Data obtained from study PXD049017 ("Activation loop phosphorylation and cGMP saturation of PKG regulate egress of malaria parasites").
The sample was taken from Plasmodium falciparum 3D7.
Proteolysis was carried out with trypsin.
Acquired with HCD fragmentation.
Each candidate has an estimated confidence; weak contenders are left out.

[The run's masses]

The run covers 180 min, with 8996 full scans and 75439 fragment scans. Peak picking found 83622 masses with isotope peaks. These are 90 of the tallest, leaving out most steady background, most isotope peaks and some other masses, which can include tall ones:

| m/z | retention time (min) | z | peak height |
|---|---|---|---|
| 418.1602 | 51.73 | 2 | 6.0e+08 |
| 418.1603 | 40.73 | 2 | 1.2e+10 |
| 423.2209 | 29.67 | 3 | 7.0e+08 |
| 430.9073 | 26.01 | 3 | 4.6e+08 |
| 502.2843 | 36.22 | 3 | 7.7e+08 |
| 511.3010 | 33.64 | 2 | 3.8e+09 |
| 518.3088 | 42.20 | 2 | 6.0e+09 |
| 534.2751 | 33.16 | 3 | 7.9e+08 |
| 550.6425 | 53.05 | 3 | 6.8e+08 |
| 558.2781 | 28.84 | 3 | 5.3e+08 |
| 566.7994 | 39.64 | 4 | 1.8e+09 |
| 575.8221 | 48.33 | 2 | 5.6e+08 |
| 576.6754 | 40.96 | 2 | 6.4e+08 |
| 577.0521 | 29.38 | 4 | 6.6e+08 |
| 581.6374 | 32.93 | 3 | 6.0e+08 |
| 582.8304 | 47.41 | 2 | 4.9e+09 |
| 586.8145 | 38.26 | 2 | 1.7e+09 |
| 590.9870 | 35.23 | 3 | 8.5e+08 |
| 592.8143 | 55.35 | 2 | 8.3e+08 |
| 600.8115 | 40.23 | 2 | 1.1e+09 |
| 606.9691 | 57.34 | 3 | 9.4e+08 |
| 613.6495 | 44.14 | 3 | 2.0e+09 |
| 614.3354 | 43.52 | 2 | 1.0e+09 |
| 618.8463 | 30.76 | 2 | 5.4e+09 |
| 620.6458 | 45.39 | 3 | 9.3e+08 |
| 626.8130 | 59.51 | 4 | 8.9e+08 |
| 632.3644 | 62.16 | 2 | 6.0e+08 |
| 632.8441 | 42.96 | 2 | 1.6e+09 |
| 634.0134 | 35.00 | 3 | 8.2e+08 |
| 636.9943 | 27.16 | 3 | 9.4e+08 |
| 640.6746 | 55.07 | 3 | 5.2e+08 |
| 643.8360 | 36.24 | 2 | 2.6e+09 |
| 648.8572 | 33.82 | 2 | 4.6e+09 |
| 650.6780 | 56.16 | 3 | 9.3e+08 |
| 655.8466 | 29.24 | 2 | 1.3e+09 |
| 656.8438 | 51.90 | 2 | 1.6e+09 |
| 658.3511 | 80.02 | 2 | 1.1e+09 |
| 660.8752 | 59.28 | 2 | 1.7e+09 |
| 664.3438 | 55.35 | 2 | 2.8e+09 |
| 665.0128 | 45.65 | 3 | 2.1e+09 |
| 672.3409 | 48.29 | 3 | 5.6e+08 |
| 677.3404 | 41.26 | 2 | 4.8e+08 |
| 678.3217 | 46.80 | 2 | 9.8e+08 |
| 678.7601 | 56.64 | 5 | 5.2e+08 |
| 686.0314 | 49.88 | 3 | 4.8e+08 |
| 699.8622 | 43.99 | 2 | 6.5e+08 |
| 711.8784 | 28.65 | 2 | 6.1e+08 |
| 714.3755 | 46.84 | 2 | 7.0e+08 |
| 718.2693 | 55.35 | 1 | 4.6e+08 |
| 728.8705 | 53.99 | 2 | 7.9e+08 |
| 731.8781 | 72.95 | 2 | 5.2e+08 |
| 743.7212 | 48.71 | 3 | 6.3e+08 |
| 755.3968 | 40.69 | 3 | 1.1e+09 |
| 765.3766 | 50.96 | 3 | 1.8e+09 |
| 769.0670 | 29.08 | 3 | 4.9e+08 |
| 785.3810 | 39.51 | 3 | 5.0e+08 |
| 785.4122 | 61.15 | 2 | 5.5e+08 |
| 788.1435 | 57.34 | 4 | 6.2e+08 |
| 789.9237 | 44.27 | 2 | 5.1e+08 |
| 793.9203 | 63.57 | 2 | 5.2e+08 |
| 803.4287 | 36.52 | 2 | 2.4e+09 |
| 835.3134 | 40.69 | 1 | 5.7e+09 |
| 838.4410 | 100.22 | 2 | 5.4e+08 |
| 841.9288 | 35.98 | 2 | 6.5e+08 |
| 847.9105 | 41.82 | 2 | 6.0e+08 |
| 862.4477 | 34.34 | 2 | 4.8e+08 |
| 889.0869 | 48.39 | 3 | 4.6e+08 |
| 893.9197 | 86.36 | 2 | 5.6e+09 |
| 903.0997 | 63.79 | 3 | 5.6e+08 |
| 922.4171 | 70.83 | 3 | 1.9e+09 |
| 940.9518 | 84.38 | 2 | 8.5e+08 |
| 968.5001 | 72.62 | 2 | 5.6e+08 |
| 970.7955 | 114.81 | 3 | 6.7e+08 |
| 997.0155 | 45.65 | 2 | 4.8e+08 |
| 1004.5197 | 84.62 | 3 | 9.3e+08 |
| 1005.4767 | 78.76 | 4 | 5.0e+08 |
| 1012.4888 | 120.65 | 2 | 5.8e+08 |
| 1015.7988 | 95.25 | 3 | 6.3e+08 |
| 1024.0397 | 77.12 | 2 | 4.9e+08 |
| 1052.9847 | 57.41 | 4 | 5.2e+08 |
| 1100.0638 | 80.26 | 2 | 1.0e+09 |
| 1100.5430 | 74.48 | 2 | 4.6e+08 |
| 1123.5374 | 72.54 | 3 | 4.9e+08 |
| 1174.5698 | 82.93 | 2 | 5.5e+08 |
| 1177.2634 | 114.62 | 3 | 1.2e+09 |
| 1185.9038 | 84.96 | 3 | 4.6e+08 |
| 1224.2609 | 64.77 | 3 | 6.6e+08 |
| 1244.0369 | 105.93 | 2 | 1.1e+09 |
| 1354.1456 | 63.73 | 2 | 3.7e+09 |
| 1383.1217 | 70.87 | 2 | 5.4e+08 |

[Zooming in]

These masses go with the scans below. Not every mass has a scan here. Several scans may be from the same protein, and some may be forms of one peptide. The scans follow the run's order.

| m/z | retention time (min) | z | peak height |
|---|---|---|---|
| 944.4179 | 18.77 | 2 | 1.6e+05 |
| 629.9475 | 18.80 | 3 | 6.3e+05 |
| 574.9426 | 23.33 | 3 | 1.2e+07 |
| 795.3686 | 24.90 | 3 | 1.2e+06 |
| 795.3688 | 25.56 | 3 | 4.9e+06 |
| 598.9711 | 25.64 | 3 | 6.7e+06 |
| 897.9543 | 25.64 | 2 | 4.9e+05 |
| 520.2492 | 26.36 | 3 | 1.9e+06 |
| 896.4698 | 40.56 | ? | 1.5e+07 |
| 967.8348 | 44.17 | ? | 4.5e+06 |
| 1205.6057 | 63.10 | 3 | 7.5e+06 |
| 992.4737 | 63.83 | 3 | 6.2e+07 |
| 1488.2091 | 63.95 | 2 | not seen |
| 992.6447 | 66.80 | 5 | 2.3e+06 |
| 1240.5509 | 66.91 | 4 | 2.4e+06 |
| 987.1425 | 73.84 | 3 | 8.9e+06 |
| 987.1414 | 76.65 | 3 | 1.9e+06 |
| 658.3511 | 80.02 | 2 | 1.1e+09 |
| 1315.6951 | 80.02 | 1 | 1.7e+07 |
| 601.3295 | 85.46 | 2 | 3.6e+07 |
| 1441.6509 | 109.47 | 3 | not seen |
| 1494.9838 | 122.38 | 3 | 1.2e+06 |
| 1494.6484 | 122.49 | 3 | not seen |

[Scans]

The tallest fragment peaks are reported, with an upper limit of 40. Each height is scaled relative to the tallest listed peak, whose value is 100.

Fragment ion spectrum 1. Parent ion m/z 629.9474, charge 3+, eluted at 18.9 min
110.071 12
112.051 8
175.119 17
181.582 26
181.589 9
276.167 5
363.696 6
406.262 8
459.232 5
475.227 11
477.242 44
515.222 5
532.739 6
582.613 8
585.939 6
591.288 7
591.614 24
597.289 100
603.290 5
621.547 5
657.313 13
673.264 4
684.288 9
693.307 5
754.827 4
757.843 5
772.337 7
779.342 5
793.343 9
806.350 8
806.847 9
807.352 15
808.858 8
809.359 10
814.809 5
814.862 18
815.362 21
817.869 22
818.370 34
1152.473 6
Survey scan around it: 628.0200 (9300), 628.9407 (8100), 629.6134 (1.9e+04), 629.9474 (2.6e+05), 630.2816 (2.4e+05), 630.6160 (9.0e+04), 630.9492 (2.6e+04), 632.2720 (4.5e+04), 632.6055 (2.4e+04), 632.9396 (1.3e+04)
Fragment matches: 175.119 -> y1 +R | 276.167 -> y2 +T | 477.242 -> y4 +SN | 793.343 -> y7 +SND | 475.227 -> y8^2 +R | 532.739 -> y9^2 +D | 673.264 -> y11^2 +S(+79.97)N | 406.262 -> b1 +(+304.21)-T | 459.232 -> y4-H2O | 806.350 -> b4-H2O | 363.696 -> b4-H3PO4^2 | 657.313 -> b9-H3PO4^2 | 757.843 -> b11-H3PO4^2 | 597.289 -> p-H3PO4^3 | 110.071 -> H immonium
Top candidate: (+304.21)-THS(+79.97)NDRSNDSNTR (confidence 90%) or (+304.21)-T(+79.97)HSNDRSNDSNTR (confidence 5%)
Protein: E3 ubiquitin-protein ligase, putative (PF3D7_1004300, Q8IJZ4)

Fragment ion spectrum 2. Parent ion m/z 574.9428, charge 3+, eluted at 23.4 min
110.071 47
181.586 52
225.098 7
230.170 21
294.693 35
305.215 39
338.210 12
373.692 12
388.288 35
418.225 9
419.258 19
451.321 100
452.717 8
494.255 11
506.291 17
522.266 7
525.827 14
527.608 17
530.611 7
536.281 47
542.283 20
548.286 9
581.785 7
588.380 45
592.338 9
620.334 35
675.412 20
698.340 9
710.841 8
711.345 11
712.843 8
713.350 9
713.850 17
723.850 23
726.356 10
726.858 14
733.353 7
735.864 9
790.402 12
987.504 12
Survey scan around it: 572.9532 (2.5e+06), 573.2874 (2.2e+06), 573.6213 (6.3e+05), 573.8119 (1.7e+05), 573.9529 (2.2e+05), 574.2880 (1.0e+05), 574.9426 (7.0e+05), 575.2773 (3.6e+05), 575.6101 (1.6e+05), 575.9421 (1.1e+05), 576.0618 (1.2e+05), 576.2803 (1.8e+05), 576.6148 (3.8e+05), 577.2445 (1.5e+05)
Fragment matches: 451.321 -> y1 +K(+304.21) | 588.380 -> y2 +H | 294.693 -> y2^2 | 675.412 -> y3 +S | 338.210 -> y3^2 | 418.225 -> y4^2 +C(+57.02) | 419.258 -> b1 +(+304.21)-N | 506.291 -> b2 +S | 620.334 -> b3 +N | 790.402 -> b5-H3PO4 | 592.338 -> a3 | 542.283 -> p-H3PO4^3 | 225.098 -> SH internal | 110.071 -> H immonium | 305.215 -> intact tag
Top candidate: (+304.21)-NSNTS(+79.97)C(+57.02)SHK(+304.21) (confidence 65%) or (+304.21)-NSNT(+79.97)SC(+57.02)SHK(+304.21) (confidence 30%)
Protein: E3 ubiquitin-protein ligase, putative (PF3D7_1004300, Q8IJZ4)

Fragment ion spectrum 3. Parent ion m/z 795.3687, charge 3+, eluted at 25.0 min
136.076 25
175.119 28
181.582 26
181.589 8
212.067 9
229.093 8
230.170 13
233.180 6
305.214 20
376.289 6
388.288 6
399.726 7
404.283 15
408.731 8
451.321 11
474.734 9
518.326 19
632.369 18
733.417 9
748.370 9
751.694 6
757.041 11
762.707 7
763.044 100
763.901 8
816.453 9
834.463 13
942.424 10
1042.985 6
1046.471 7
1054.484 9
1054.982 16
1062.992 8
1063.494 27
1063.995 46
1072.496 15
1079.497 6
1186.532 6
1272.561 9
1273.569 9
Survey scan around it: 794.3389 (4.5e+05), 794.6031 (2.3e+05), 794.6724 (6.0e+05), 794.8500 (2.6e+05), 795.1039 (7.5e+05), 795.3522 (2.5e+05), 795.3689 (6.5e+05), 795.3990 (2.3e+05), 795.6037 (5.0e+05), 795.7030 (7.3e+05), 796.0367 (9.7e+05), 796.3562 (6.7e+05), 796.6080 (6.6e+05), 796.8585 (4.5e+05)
Fragment matches: 175.119 -> y1 +R | 474.734 -> y8^2 | 404.283 -> b1 +(+304.21)-V | 518.326 -> b2 +N | 632.369 -> b3 +N | 733.417 -> b4 +T | 834.463 -> b5 +T | 816.453 -> b5-H2O | 376.289 -> a1 | 762.707 -> p-H3PO4^3 | 136.076 -> Y immonium | 305.214 -> intact tag
Top candidate: (+304.21)-VNNTTYSNAS(+79.97)NSNNSTRR (confidence 30%) or (+304.21)-VNNTTYS(+79.97)NASNSNNSTRR (confidence 25%) or (+304.21)-VNNTTYSNASNSNNS(+79.97)TRR (confidence 10%) or (+304.21)-VNNTTYSNASNS(+79.97)NNSTRR (confidence 5%) or something else (confidence 30%)
Protein: E3 ubiquitin-protein ligase, putative (PF3D7_1004300, Q8IJZ4), if the peptide is right

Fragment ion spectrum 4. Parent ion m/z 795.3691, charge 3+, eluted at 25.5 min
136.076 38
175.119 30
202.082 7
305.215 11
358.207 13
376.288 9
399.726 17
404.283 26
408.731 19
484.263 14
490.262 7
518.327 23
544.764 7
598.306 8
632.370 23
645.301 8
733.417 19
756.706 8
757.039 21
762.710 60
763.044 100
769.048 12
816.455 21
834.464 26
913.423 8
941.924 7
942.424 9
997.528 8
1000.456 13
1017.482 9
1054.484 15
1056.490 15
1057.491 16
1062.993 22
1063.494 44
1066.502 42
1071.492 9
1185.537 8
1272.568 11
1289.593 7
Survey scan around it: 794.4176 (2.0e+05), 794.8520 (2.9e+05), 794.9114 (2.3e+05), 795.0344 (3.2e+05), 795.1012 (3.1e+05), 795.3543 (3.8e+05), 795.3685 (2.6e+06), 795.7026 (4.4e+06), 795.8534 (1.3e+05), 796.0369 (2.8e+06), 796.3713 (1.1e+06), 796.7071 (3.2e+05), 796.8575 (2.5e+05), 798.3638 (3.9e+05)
Fragment matches: 175.119 -> y1 +R | 404.283 -> b1 +(+304.21)-V | 518.327 -> b2 +N | 632.370 -> b3 +N | 733.417 -> b4 +T | 834.464 -> b5 +T | 997.528 -> b6 +Y | 1017.482 -> y9-H3PO4 | 544.764 -> y10-H3PO4^2 | 1289.593 -> y12-H3PO4 | 645.301 -> y12-H3PO4^2 | 941.924 -> y17-H3PO4^2 | 816.455 -> b5-H2O | 376.288 -> a1 | 762.710 -> p-H3PO4^3 | 202.082 -> SN internal | 136.076 -> Y immonium | 305.215 -> intact tag | 763.044 -> p-H3PO4^3 iso1 | 942.424 -> y17-H3PO4^2 iso1
Top candidate: (+304.21)-VNNTTYSNASNSNNS(+79.97)TRR (confidence 35%) or (+304.21)-VNNTTYSNASNS(+79.97)NNSTRR (confidence 25%) or (+304.21)-VNNTTYSNAS(+79.97)NSNNSTRR (confidence 20%) or (+304.21)-VNNTTYSNASNSNNST(+79.97)RR (confidence 15%)
Protein: E3 ubiquitin-protein ligase, putative (PF3D7_1004300, Q8IJZ4)

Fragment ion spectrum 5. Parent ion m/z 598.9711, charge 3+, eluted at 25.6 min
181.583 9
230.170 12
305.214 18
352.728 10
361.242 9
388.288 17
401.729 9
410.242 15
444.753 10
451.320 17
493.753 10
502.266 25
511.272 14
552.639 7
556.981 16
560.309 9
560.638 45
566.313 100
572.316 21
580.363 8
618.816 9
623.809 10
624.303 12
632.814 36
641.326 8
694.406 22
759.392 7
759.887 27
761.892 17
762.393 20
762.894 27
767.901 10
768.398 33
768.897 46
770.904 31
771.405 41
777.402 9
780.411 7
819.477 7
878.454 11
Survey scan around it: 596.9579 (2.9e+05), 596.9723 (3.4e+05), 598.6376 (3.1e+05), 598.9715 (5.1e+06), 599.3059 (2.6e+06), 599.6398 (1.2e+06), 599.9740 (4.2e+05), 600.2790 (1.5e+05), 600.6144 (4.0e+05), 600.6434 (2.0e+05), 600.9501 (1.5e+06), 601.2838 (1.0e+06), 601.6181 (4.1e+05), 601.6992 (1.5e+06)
Fragment matches: 451.320 -> y1 +K(+304.21) | 580.363 -> y2 +E | 694.406 -> y3 +N | 352.728 -> b3^2 +(+304.21)-RSR | 819.477 -> b4 +D | 410.242 -> b4^2 | 878.454 -> y5-H3PO4 | 618.816 -> y8-H3PO4^2 | 401.729 -> b4-NH3^2 | 444.753 -> b5-H3PO4^2 | 502.266 -> b6-H3PO4^2 | 623.809 -> b8-H3PO4^2 | 566.313 -> p-H3PO4^3 | 305.214 -> intact tag
Top candidate: (+304.21)-RSRDS(+79.97)DNEK(+304.21) (confidence 99%)
Protein: E3 ubiquitin-protein ligase, putative (PF3D7_1004300, Q8IJZ4)

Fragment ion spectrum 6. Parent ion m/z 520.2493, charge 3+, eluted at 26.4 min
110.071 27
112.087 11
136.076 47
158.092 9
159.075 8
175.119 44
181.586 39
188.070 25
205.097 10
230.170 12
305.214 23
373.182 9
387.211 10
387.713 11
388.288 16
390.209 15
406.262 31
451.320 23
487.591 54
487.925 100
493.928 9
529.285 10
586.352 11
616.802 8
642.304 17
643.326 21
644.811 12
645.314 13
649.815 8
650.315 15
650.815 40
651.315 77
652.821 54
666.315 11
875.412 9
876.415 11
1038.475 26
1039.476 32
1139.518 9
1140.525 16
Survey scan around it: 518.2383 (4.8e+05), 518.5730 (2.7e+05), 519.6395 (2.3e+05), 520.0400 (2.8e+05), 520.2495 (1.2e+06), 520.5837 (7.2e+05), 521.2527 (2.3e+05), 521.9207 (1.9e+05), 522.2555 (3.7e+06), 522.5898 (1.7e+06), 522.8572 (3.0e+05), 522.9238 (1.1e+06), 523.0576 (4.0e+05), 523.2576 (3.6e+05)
Fragment matches: 175.119 -> y1 +R | 390.209 -> y3 +NT | 406.262 -> b1 +(+304.21)-T | 158.092 -> y1-NH3 | 373.182 -> y3-NH3 | 529.285 -> y4-NH3 | 643.326 -> y5-NH3 | 487.591 -> p-H3PO4^3 | 112.087 -> R-NH3 immonium | 136.076 -> Y immonium | 305.214 -> intact tag
Top candidate: (+304.21)-TYS(+79.97)YNRNTR (confidence 40%) or (+304.21)-TY(+79.97)SYNRNTR (confidence 30%) or (+304.21)-TYSY(+79.97)NRNTR (confidence 15%)
Protein: E3 ubiquitin-protein ligase, putative (PF3D7_1004300, Q8IJZ4)

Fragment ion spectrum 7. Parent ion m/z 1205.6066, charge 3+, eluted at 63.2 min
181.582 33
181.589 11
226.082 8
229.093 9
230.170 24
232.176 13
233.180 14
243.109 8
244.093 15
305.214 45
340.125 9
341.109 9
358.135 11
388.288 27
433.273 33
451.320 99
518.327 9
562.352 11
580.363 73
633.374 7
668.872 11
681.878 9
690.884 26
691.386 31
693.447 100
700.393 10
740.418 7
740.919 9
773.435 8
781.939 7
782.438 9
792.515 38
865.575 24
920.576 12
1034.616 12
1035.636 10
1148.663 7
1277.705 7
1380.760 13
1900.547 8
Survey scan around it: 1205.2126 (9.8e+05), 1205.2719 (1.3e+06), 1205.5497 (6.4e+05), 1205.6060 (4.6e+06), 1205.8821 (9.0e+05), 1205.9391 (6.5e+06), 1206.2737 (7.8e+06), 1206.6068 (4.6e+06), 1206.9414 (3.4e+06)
Fragment matches: 451.320 -> y1 +K(+304.21) | 580.363 -> y2 +E | 693.447 -> y3 +L | 792.515 -> y4 +V | 920.576 -> y5 +Q | 1034.616 -> y6 +N | 1148.663 -> y7 +N | 1277.705 -> y8 +E | 433.273 -> b1 +(+304.21)-Q | 865.575 -> b2 +K(+304.21) | 562.352 -> y2-H2O | 1035.636 -> b4-H3PO4 | 518.327 -> b4-H3PO4^2 | 633.374 -> b6-H3PO4^2 | 1380.760 -> b7-H3PO4 | 690.884 -> b7-H3PO4^2 | 740.418 -> b8-H3PO4^2 | 226.082 -> NE-H2O internal | 229.093 -> NN internal | 243.109 -> NQ internal | 244.093 -> NE internal | 340.125 -> NEN-H2O internal | 358.135 -> NEN internal | 305.214 -> intact tag | 691.386 -> b7-H3PO4^2 iso1 | 740.919 -> b8-H3PO4^2 iso1
Top candidate: (+304.21)-QK(+304.21)TS(+79.97)TEDVTTSNENNENNQVLEK(+304.21) (confidence 75%) or (+304.21)-QK(+304.21)T(+79.97)STEDVTTSNENNENNQVLEK(+304.21) (confidence 20%)
Protein: UBX domain-containing protein, putative (PF3D7_0934700, Q8I2H1)

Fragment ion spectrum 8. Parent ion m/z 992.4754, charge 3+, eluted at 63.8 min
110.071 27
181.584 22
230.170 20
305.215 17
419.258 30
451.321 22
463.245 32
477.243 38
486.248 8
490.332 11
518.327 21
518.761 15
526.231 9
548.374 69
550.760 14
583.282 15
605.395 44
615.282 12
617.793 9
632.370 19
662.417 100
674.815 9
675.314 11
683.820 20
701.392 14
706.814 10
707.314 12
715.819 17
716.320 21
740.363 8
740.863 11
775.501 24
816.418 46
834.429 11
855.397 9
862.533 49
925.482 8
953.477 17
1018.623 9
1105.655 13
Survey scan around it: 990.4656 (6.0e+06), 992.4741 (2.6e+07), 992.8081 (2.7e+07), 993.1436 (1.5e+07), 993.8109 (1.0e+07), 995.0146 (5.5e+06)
Fragment matches: 451.321 -> y1 +K(+304.21) | 548.374 -> y2 +P | 605.395 -> y3 +G | 662.417 -> y4 +G | 775.501 -> y5 +L | 862.533 -> y6 +S | 1018.623 -> y8 +GV | 1105.655 -> y9 +S | 419.258 -> b1 +(+304.21)-N | 518.327 -> b2 +V | 632.370 -> b3 +N | 526.231 -> b6^2 +S(+79.97)DH | 701.392 -> b4-H3PO4 | 816.418 -> b5-H3PO4 | 953.477 -> b6-H3PO4 | 477.243 -> b6-H3PO4^2 | 550.760 -> b7-H3PO4^2 | 615.282 -> b8-H3PO4^2 | 715.819 -> b10-H3PO4^2 | 490.332 -> a2 | 110.071 -> H immonium | 305.215 -> intact tag | 716.320 -> b10-H3PO4^2 iso1
Top candidate: (+304.21)-NVNS(+79.97)DHM(+15.99)ESNINDSGVSLGGPK(+304.21) (confidence 99%)
Protein: E3 ubiquitin-protein ligase, putative (PF3D7_1004300, Q8IJZ4)

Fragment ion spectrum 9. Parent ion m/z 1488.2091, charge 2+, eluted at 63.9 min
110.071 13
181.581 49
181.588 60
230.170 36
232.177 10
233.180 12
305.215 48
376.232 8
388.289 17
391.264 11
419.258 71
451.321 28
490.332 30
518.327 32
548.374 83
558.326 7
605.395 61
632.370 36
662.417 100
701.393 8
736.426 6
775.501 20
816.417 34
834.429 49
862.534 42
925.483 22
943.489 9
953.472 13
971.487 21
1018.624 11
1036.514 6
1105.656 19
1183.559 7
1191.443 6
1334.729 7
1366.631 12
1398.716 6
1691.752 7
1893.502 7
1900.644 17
The same neutral mass as scan 8, in a different charge state and at about the same time. A modification may sit on another residue here, which would move the fragments between the two sites. The peaks in common include scan 8's y1, y2, y3, y4, y5, y6, y8 and y9.
Fragment matches: 451.321 -> y1 +K(+304.21) | 548.374 -> y2 +P | 605.395 -> y3 +G | 662.417 -> y4 +G | 775.501 -> y5 +L | 862.534 -> y6 +S | 1018.624 -> y8 +GV | 1105.656 -> y9 +S | 1334.729 -> y11 +ND | 419.258 -> b1 +(+304.21)-N | 518.327 -> b2 +V | 632.370 -> b3 +N | 834.429 -> b5 +SD | 971.487 -> b6 +H | 701.393 -> b4-H2O | 816.417 -> b5-H2O | 953.472 -> b6-H2O | 391.264 -> a1 | 490.332 -> a2 | 943.489 -> a6 | 110.071 -> H immonium | 305.215 -> intact tag
Top candidate: (+304.21)-NVNSDHM(+15.99)ES(+79.97)NINDSGVSLGGPK(+304.21) (confidence 99%)
Protein: E3 ubiquitin-protein ligase, putative (PF3D7_1004300, Q8IJZ4)

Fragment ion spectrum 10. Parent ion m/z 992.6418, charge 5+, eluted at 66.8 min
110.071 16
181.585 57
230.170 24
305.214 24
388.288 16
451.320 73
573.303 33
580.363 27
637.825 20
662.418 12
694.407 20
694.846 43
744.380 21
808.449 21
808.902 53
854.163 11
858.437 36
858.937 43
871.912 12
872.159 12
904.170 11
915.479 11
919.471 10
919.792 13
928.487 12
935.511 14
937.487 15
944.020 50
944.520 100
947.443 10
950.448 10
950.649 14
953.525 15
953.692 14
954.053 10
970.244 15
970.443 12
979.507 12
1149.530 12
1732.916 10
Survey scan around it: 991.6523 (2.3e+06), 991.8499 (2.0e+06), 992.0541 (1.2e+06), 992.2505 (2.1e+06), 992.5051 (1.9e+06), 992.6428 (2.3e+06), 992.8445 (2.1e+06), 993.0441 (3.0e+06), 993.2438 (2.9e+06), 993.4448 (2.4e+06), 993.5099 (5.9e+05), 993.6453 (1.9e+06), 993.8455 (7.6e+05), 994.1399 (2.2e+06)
Fragment matches: 451.320 -> y1 +K(+304.21) | 580.363 -> y2 +E | 694.407 -> y3 +N | 808.449 -> y4 +N | 937.487 -> y5 +E | 573.303 -> b7^2 | 637.825 -> b8^2 +E | 694.846 -> b9^2 +N | 744.380 -> b10^2 +V | 808.902 -> b11^2 +E | 858.437 -> b12^2 +V | 110.071 -> H immonium | 305.214 -> intact tag | 858.937 -> b12^2 iso1
Top candidate: (+304.21)-NRNNINDENVEVIQVEETRS(+79.97)DYNES(+79.97)HDETNENNEK(+304.21) (confidence 25%) or (+304.21)-NRNNINDENVEVIQVEET(+79.97)RS(+79.97)DYNESHDETNENNEK(+304.21) (confidence 10%) or (+304.21)-NRNNINDENVEVIQVEETRS(+79.97)DYNESHDET(+79.97)NENNEK(+304.21) (confidence 10%) or (+304.21)-NRNNINDENVEVIQVEETRSDYNES(+79.97)HDET(+79.97)NENNEK(+304.21) (confidence 10%) or something else (confidence 45%)
Protein: E3 ubiquitin-protein ligase, putative (PF3D7_1004300, Q8IJZ4), if the peptide is right

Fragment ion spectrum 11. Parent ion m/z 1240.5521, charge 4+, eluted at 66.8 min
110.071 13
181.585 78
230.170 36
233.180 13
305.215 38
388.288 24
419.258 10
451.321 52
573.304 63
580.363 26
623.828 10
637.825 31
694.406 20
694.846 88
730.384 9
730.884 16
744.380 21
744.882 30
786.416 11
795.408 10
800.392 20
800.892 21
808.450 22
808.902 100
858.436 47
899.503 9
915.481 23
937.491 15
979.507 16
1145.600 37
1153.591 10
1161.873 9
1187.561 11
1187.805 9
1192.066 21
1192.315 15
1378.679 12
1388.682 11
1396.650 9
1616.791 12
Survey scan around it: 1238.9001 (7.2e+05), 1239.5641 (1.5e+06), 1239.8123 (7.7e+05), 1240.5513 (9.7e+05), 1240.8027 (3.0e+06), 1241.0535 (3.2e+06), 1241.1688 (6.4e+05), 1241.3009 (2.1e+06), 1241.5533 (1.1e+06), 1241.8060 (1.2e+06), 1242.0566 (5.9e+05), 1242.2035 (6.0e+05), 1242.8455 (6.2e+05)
Fragment matches: 451.321 -> y1 +K(+304.21) | 580.363 -> y2 +E | 694.406 -> y3 +N | 808.450 -> y4 +N | 937.491 -> y5 +E | 1396.650 -> y9 | 419.258 -> b1 +(+304.21)-N | 1145.600 -> b7 | 573.304 -> b7^2 | 637.825 -> b8^2 +E | 1388.682 -> b9 +N | 694.846 -> b9^2 | 744.380 -> b10^2 +V | 1616.791 -> b11 +E | 808.902 -> b11^2 | 858.436 -> b12^2 +V | 786.416 -> b4-NH3 | 899.503 -> b5-NH3 | 800.392 -> b11-NH3^2 | 110.071 -> H immonium | 305.215 -> intact tag | 744.882 -> b10^2 iso1 | 800.892 -> b11-NH3^2 iso1
Top candidate: (+304.21)-NRNNINDENVEVIQVEETRS(+79.97)DYNES(+79.97)HDETNENNEK(+304.21) (confidence 30%) or (+304.21)-NRNNINDENVEVIQVEET(+79.97)RS(+79.97)DYNESHDETNENNEK(+304.21) (confidence 15%) or (+304.21)-NRNNINDENVEVIQVEET(+79.97)RSDYNES(+79.97)HDETNENNEK(+304.21) (confidence 10%) or (+304.21)-NRNNINDENVEVIQVEETRS(+79.97)DY(+79.97)NESHDETNENNEK(+304.21) (confidence 10%) or something else (confidence 35%)
Protein: E3 ubiquitin-protein ligase, putative (PF3D7_1004300, Q8IJZ4), if the peptide is right

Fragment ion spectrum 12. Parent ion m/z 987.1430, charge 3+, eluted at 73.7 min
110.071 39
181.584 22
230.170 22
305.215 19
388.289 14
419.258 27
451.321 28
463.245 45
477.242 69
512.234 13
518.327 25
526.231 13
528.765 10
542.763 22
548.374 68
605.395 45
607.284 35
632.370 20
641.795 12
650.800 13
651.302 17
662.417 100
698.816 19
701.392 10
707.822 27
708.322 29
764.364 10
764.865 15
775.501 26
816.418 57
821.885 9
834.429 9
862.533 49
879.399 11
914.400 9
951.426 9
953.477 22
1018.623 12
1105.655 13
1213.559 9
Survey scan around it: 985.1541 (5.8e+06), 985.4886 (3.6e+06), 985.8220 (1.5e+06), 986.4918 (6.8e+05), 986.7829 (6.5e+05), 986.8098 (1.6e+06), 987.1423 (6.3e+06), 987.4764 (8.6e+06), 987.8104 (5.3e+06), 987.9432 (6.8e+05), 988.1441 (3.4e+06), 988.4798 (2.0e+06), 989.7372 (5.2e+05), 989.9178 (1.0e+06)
Relative to scan 9, the neutral mass is about 16.00 Da lighter. The peaks in common include that scan's y1, y2, y3, y4, y5, y6, y8 and y9.
Fragment matches: 451.321 -> y1 +K(+304.21) | 548.374 -> y2 +P | 605.395 -> y3 +G | 662.417 -> y4 +G | 775.501 -> y5 +L | 862.533 -> y6 +S | 1018.623 -> y8 +GV | 1105.655 -> y9 +S | 419.258 -> b1 +(+304.21)-N | 518.327 -> b2 +V | 632.370 -> b3 +N | 914.400 -> b5 +S(+79.97)D | 526.231 -> b6^2 +H | 701.392 -> b4-H3PO4 | 816.418 -> b5-H3PO4 | 953.477 -> b6-H3PO4 | 477.242 -> b6-H3PO4^2 | 542.763 -> b7-H3PO4^2 | 1213.559 -> b8-H3PO4 | 607.284 -> b8-H3PO4^2 | 650.800 -> b9-H3PO4^2 | 707.822 -> b10-H3PO4^2 | 764.364 -> b11-H3PO4^2 | 110.071 -> H immonium | 305.215 -> intact tag | 651.302 -> b9-H3PO4^2 iso1 | 708.322 -> b10-H3PO4^2 iso1 | 764.865 -> b11-H3PO4^2 iso1
Top candidate: (+304.21)-NVNS(+79.97)DHMESNINDSGVSLGGPK(+304.21) (confidence 99%)
Protein: E3 ubiquitin-protein ligase, putative (PF3D7_1004300, Q8IJZ4)

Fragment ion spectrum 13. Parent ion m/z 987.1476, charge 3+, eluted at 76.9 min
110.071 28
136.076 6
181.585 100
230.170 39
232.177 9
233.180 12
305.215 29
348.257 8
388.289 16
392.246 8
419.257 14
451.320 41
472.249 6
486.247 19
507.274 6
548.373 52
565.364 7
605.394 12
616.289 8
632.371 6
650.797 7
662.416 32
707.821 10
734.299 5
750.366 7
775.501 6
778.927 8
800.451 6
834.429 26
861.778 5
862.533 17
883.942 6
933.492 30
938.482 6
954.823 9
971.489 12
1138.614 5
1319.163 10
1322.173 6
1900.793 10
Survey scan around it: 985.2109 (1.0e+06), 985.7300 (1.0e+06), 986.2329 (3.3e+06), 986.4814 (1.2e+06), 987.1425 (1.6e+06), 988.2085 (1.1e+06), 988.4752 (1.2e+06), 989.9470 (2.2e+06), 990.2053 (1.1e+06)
The same precursor as scan 12, but 3 min later. A modification may sit on another residue here, which would move the fragments between the two sites. Recurring here: scan 12's b1, b3, y1, y2, y3, y4, y5 and y6.
Fragment matches: 451.320 -> y1 +K(+304.21) | 548.373 -> y2 +P | 605.394 -> y3 +G | 662.416 -> y4 +G | 775.501 -> y5 +L | 862.533 -> y6 +S | 419.257 -> b1 +(+304.21)-N | 632.371 -> b3 +VN | 834.429 -> b5 +SD | 971.489 -> b6 +H | 486.247 -> b6^2 | 616.289 -> b8^2 +ME | 650.797 -> b9-H3PO4^2 | 707.821 -> b10-H3PO4^2 | 110.071 -> H immonium | 305.215 -> intact tag
Top candidate: (+304.21)-NVNSDHMES(+79.97)NINDSGVSLGGPK(+304.21) (confidence 90%)
Protein: E3 ubiquitin-protein ligase, putative (PF3D7_1004300, Q8IJZ4)

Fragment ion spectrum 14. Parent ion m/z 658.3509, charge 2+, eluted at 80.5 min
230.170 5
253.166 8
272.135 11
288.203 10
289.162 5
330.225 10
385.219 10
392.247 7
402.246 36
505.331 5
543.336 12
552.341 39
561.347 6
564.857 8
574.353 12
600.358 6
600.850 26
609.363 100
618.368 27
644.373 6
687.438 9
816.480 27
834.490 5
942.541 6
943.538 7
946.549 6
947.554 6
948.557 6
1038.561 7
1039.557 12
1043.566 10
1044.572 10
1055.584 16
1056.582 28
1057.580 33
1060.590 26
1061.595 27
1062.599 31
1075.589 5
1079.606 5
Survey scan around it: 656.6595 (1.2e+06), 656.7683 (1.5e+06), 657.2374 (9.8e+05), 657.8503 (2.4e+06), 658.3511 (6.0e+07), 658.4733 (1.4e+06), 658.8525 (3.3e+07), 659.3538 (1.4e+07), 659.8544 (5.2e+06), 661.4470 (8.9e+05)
Fragment matches: 289.162 -> y2 +RN | 402.246 -> y3 +L | 644.373 -> y5 +IE | 392.247 -> b1 +(+304.21)-S | 505.331 -> b2 +L | 272.135 -> y2-NH3 | 385.219 -> y3-NH3 | 574.353 -> b3-H3PO4 | 687.438 -> b4-H3PO4 | 816.480 -> b5-H3PO4 | 543.336 -> b7-H3PO4^2 | 609.363 -> p-H3PO4^2
Top candidate: (+304.21)-SLS(+79.97)IELRN (confidence 99%)
Protein: Formate-nitrite transporter (PF3D7_0316600, O77389)

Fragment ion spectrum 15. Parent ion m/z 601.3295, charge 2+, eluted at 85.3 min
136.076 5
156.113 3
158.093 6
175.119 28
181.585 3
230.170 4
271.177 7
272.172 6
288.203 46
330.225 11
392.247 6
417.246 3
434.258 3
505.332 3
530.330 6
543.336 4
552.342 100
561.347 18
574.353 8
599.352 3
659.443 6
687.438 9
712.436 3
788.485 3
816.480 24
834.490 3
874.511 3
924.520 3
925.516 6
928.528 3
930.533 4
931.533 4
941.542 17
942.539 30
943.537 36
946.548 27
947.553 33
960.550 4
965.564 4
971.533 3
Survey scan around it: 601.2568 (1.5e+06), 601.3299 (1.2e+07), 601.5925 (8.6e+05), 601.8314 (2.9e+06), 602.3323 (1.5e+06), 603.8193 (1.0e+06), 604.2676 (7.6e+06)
Relative to scan 14, this peptide measures about 114.04 Da lighter. Shared peaks include that scan's b1 and b2. Shifted by that mass: scan 14's y2 to 175.119 (y1 here), y3 to 288.203 (y2 here), y5 to 530.330 (y4 here).
Fragment matches: 175.119 -> y1 +R | 288.203 -> y2 +L | 417.246 -> y3 +E | 530.330 -> y4 +I | 392.247 -> b1 +(+304.21)-S | 505.332 -> b2 +L | 158.093 -> y1-NH3 | 271.177 -> y2-NH3 | 599.352 -> y5-H3PO4 | 712.436 -> y6-H3PO4 | 574.353 -> b3-H3PO4 | 687.438 -> b4-H3PO4 | 816.480 -> b5-H3PO4 | 552.342 -> p-H3PO4^2
Top candidate: (+304.21)-SLS(+79.97)IELR (confidence 95%)
Protein: Formate-nitrite transporter (PF3D7_0316600, O77389)

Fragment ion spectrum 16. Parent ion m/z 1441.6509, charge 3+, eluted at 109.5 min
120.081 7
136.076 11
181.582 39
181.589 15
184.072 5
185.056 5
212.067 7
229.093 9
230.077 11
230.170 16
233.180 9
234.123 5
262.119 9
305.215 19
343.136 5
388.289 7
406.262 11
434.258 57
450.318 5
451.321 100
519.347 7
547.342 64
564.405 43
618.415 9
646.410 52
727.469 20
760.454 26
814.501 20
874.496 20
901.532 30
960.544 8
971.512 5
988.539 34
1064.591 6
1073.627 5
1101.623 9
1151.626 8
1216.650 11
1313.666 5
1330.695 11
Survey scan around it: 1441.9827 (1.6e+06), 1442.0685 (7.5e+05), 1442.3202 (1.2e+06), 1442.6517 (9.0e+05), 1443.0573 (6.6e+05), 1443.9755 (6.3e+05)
Fragment matches: 451.321 -> y1 +K(+304.21) | 564.405 -> y2 +I | 727.469 -> y3 +Y | 814.501 -> y4 +S | 901.532 -> y5 +S | 1064.591 -> y6 +Y | 1151.626 -> y7 +S | 434.258 -> b1 +(+304.21)-E | 547.342 -> b2 +L | 646.410 -> b3 +V | 760.454 -> b4 +N | 874.496 -> b5 +N | 988.539 -> b6 +N | 1101.623 -> b7 +I | 1216.650 -> b8 +D | 1330.695 -> b9 +N | 971.512 -> b6-NH3 | 1313.666 -> b9-NH3 | 406.262 -> a1 | 519.347 -> a2 | 618.415 -> a3 | 960.544 -> a6 | 1073.627 -> a7 | 229.093 -> NN internal | 230.077 -> DN internal | 234.123 -> NF-CO internal | 262.119 -> NF internal | 343.136 -> NNN internal | 120.081 -> F immonium | 136.076 -> Y immonium | 305.215 -> intact tag
Top candidate: (+304.21)-ELVNNNIDNVNFNDDDDNNYDDDGNSYSSYIK(+304.21) (confidence 99%)
Protein: orotate phosphoribosyltransferase (PF3D7_0512700, Q8I3Y0)

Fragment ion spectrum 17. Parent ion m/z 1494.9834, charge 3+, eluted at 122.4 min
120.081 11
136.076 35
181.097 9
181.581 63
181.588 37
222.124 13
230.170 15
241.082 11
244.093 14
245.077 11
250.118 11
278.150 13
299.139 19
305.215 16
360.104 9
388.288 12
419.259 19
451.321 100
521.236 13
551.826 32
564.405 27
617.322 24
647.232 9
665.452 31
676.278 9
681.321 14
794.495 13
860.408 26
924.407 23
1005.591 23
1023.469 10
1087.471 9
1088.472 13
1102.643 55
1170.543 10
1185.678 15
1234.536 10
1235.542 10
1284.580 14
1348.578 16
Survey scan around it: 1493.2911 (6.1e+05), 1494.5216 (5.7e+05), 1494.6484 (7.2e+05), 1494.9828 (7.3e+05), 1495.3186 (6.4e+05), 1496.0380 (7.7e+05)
Fragment matches: 451.321 -> y1 +K(+304.21) | 564.405 -> y2 +I | 665.452 -> y3 +T | 794.495 -> y4 +E | 1005.591 -> y6 +PN | 1102.643 -> y7 +P | 551.826 -> y7^2 | 419.259 -> b1 +(+304.21)-N | 681.321 -> b3 +M(+15.99)D | 924.407 -> b5 +QD | 1087.471 -> b6 +Y | 1234.536 -> b7 +F | 1348.578 -> b8 +N | 1185.678 -> y8-H3PO4 | 617.322 -> b3-CH4SO | 860.408 -> b5-CH4SO | 1023.469 -> b6-CH4SO | 1170.543 -> b7-CH4SO | 1284.580 -> b8-CH4SO | 244.093 -> DQ internal | 245.077 -> DE internal | 360.104 -> DDE internal | 120.081 -> F immonium | 136.076 -> Y immonium | 305.215 -> intact tag | 1088.472 -> b6 iso1 | 1235.542 -> b7 iso1
Top candidate: (+304.21)-NM(+15.99)DQDYFNIQDDEVEEENYYYC(+57.02)T(+79.97)PPNETIK(+304.21) at M+2 (confidence 85%) or something else (confidence 15%)
Protein: E3 ubiquitin-protein ligase, putative (PF3D7_1004300, Q8IJZ4)

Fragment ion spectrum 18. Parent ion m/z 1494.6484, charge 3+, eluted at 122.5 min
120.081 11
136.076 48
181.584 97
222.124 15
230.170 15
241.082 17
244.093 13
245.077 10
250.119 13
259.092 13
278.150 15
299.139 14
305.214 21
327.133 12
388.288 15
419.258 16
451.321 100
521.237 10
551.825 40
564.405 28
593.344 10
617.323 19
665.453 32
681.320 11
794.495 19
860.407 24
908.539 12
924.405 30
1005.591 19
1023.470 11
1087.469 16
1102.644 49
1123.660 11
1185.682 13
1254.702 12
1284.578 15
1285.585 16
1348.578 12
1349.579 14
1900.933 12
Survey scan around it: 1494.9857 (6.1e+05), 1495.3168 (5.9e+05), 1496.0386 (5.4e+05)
Fragment matches: 451.321 -> y1 +K(+304.21) | 564.405 -> y2 +I | 665.453 -> y3 +T | 794.495 -> y4 +E | 908.539 -> y5 +N | 1005.591 -> y6 +P | 1102.644 -> y7 +P | 551.825 -> y7^2 | 419.258 -> b1 +(+304.21)-N | 681.320 -> b3 +M(+15.99)D | 924.405 -> b5 +QD | 1087.469 -> b6 +Y | 1348.578 -> b8 +FN | 1185.682 -> y8-H3PO4 | 593.344 -> y8-H3PO4^2 | 617.323 -> b3-CH4SO | 860.407 -> b5-CH4SO | 1023.470 -> b6-CH4SO | 1284.578 -> b8-CH4SO | 241.082 -> EE-H2O internal | 244.093 -> DQ internal | 245.077 -> DE internal | 259.092 -> EE internal | 299.139 -> YY-CO internal | 327.133 -> YY internal | 120.081 -> F immonium | 136.076 -> Y immonium | 305.214 -> intact tag | 1285.585 -> b8-CH4SO iso1 | 1349.579 -> b8 iso1
Top candidate: (+304.21)-NM(+15.99)DQDYFNIQDDEVEEENYYYC(+57.02)T(+79.97)PPNETIK(+304.21) at M+1 (confidence 90%)
Protein: E3 ubiquitin-protein ligase, putative (PF3D7_1004300, Q8IJZ4)

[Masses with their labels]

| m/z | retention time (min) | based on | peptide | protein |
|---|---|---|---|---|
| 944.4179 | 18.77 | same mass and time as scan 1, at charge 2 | (+304.21)-THS(+79.97)NDRSNDSNTR (site uncertain) | E3 ubiquitin-protein ligase, putative (Q8IJZ4) |
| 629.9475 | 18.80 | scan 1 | (+304.21)-THS(+79.97)NDRSNDSNTR (site uncertain) | E3 ubiquitin-protein ligase, putative (Q8IJZ4) |
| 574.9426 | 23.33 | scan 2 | (+304.21)-NSNTS(+79.97)C(+57.02)SHK(+304.21) (site uncertain) | E3 ubiquitin-protein ligase, putative (Q8IJZ4) |
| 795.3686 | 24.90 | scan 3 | (+304.21)-VNNTTYSNAS(+79.97)NSNNSTRR (only a guess) | E3 ubiquitin-protein ligase, putative (Q8IJZ4), if the peptide is right |
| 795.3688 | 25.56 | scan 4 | (+304.21)-VNNTTYSNASNSNNS(+79.97)TRR (site uncertain) | E3 ubiquitin-protein ligase, putative (Q8IJZ4) |
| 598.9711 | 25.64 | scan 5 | (+304.21)-RSRDS(+79.97)DNEK(+304.21) | E3 ubiquitin-protein ligase, putative (Q8IJZ4) |
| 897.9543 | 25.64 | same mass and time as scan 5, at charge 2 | (+304.21)-RSRDS(+79.97)DNEK(+304.21) | E3 ubiquitin-protein ligase, putative (Q8IJZ4) |
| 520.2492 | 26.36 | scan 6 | (+304.21)-TYS(+79.97)YNRNTR (site uncertain) | E3 ubiquitin-protein ligase, putative (Q8IJZ4) |
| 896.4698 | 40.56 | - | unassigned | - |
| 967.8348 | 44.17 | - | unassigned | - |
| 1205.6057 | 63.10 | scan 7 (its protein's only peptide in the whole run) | (+304.21)-QK(+304.21)TS(+79.97)TEDVTTSNENNENNQVLEK(+304.21) (site uncertain) | UBX domain-containing protein, putative (Q8I2H1) (rests on one peptide) |
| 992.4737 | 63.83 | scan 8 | (+304.21)-NVNS(+79.97)DHM(+15.99)ESNINDSGVSLGGPK(+304.21) | E3 ubiquitin-protein ligase, putative (Q8IJZ4) |
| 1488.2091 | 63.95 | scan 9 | (+304.21)-NVNSDHM(+15.99)ES(+79.97)NINDSGVSLGGPK(+304.21) | E3 ubiquitin-protein ligase, putative (Q8IJZ4) |
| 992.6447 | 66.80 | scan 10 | (+304.21)-NRNNINDENVEVIQVEETRS(+79.97)DYNES(+79.97)HDETNENNEK(+304.21) (only a guess) | E3 ubiquitin-protein ligase, putative (Q8IJZ4), if the peptide is right |
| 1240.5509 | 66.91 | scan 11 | (+304.21)-NRNNINDENVEVIQVEETRS(+79.97)DYNES(+79.97)HDETNENNEK(+304.21) (only a guess) | E3 ubiquitin-protein ligase, putative (Q8IJZ4), if the peptide is right |
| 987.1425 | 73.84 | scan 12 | (+304.21)-NVNS(+79.97)DHMESNINDSGVSLGGPK(+304.21) | E3 ubiquitin-protein ligase, putative (Q8IJZ4) |
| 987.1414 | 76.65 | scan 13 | (+304.21)-NVNSDHMES(+79.97)NINDSGVSLGGPK(+304.21) | E3 ubiquitin-protein ligase, putative (Q8IJZ4) |
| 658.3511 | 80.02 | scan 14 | (+304.21)-SLS(+79.97)IELRN | PF3D7_0316600 |
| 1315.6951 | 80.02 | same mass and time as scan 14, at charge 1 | (+304.21)-SLS(+79.97)IELRN | PF3D7_0316600 |
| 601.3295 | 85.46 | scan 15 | (+304.21)-SLS(+79.97)IELR | PF3D7_0316600 |
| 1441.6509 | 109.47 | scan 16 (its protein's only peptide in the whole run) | (+304.21)-ELVNNNIDNVNFNDDDDNNYDDDGNSYSSYIK(+304.21) | orotate phosphoribosyltransferase (Q8I3Y0) (rests on one peptide) |
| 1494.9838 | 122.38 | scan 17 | (+304.21)-NM(+15.99)DQDYFNIQDDEVEEENYYYC(+57.02)T(+79.97)PPNETIK(+304.21) at M+2 | E3 ubiquitin-protein ligase, putative (Q8IJZ4) |
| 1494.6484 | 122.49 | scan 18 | (+304.21)-NM(+15.99)DQDYFNIQDDEVEEENYYYC(+57.02)T(+79.97)PPNETIK(+304.21) at M+1 | E3 ubiquitin-protein ligase, putative (Q8IJZ4) |

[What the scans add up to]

- Scans 1, 2, 4, 5, 6, 8, 9, 12, 13, 17 and 18: 7 peptides of E3 ubiquitin-protein ligase, putative (PF3D7_1004300, Q8IJZ4). These scans cover residues 268-276, 729-758, 835-847, 902-923, 963-988 and 1025-1033 of its 1130 residues. Scans 3, 10 and 11 may belong here too.
- Scans 14 and 15: 2 peptides of Formate-nitrite transporter (PF3D7_0316600, O77389). These scans cover residues 302-309 of its 309 residues.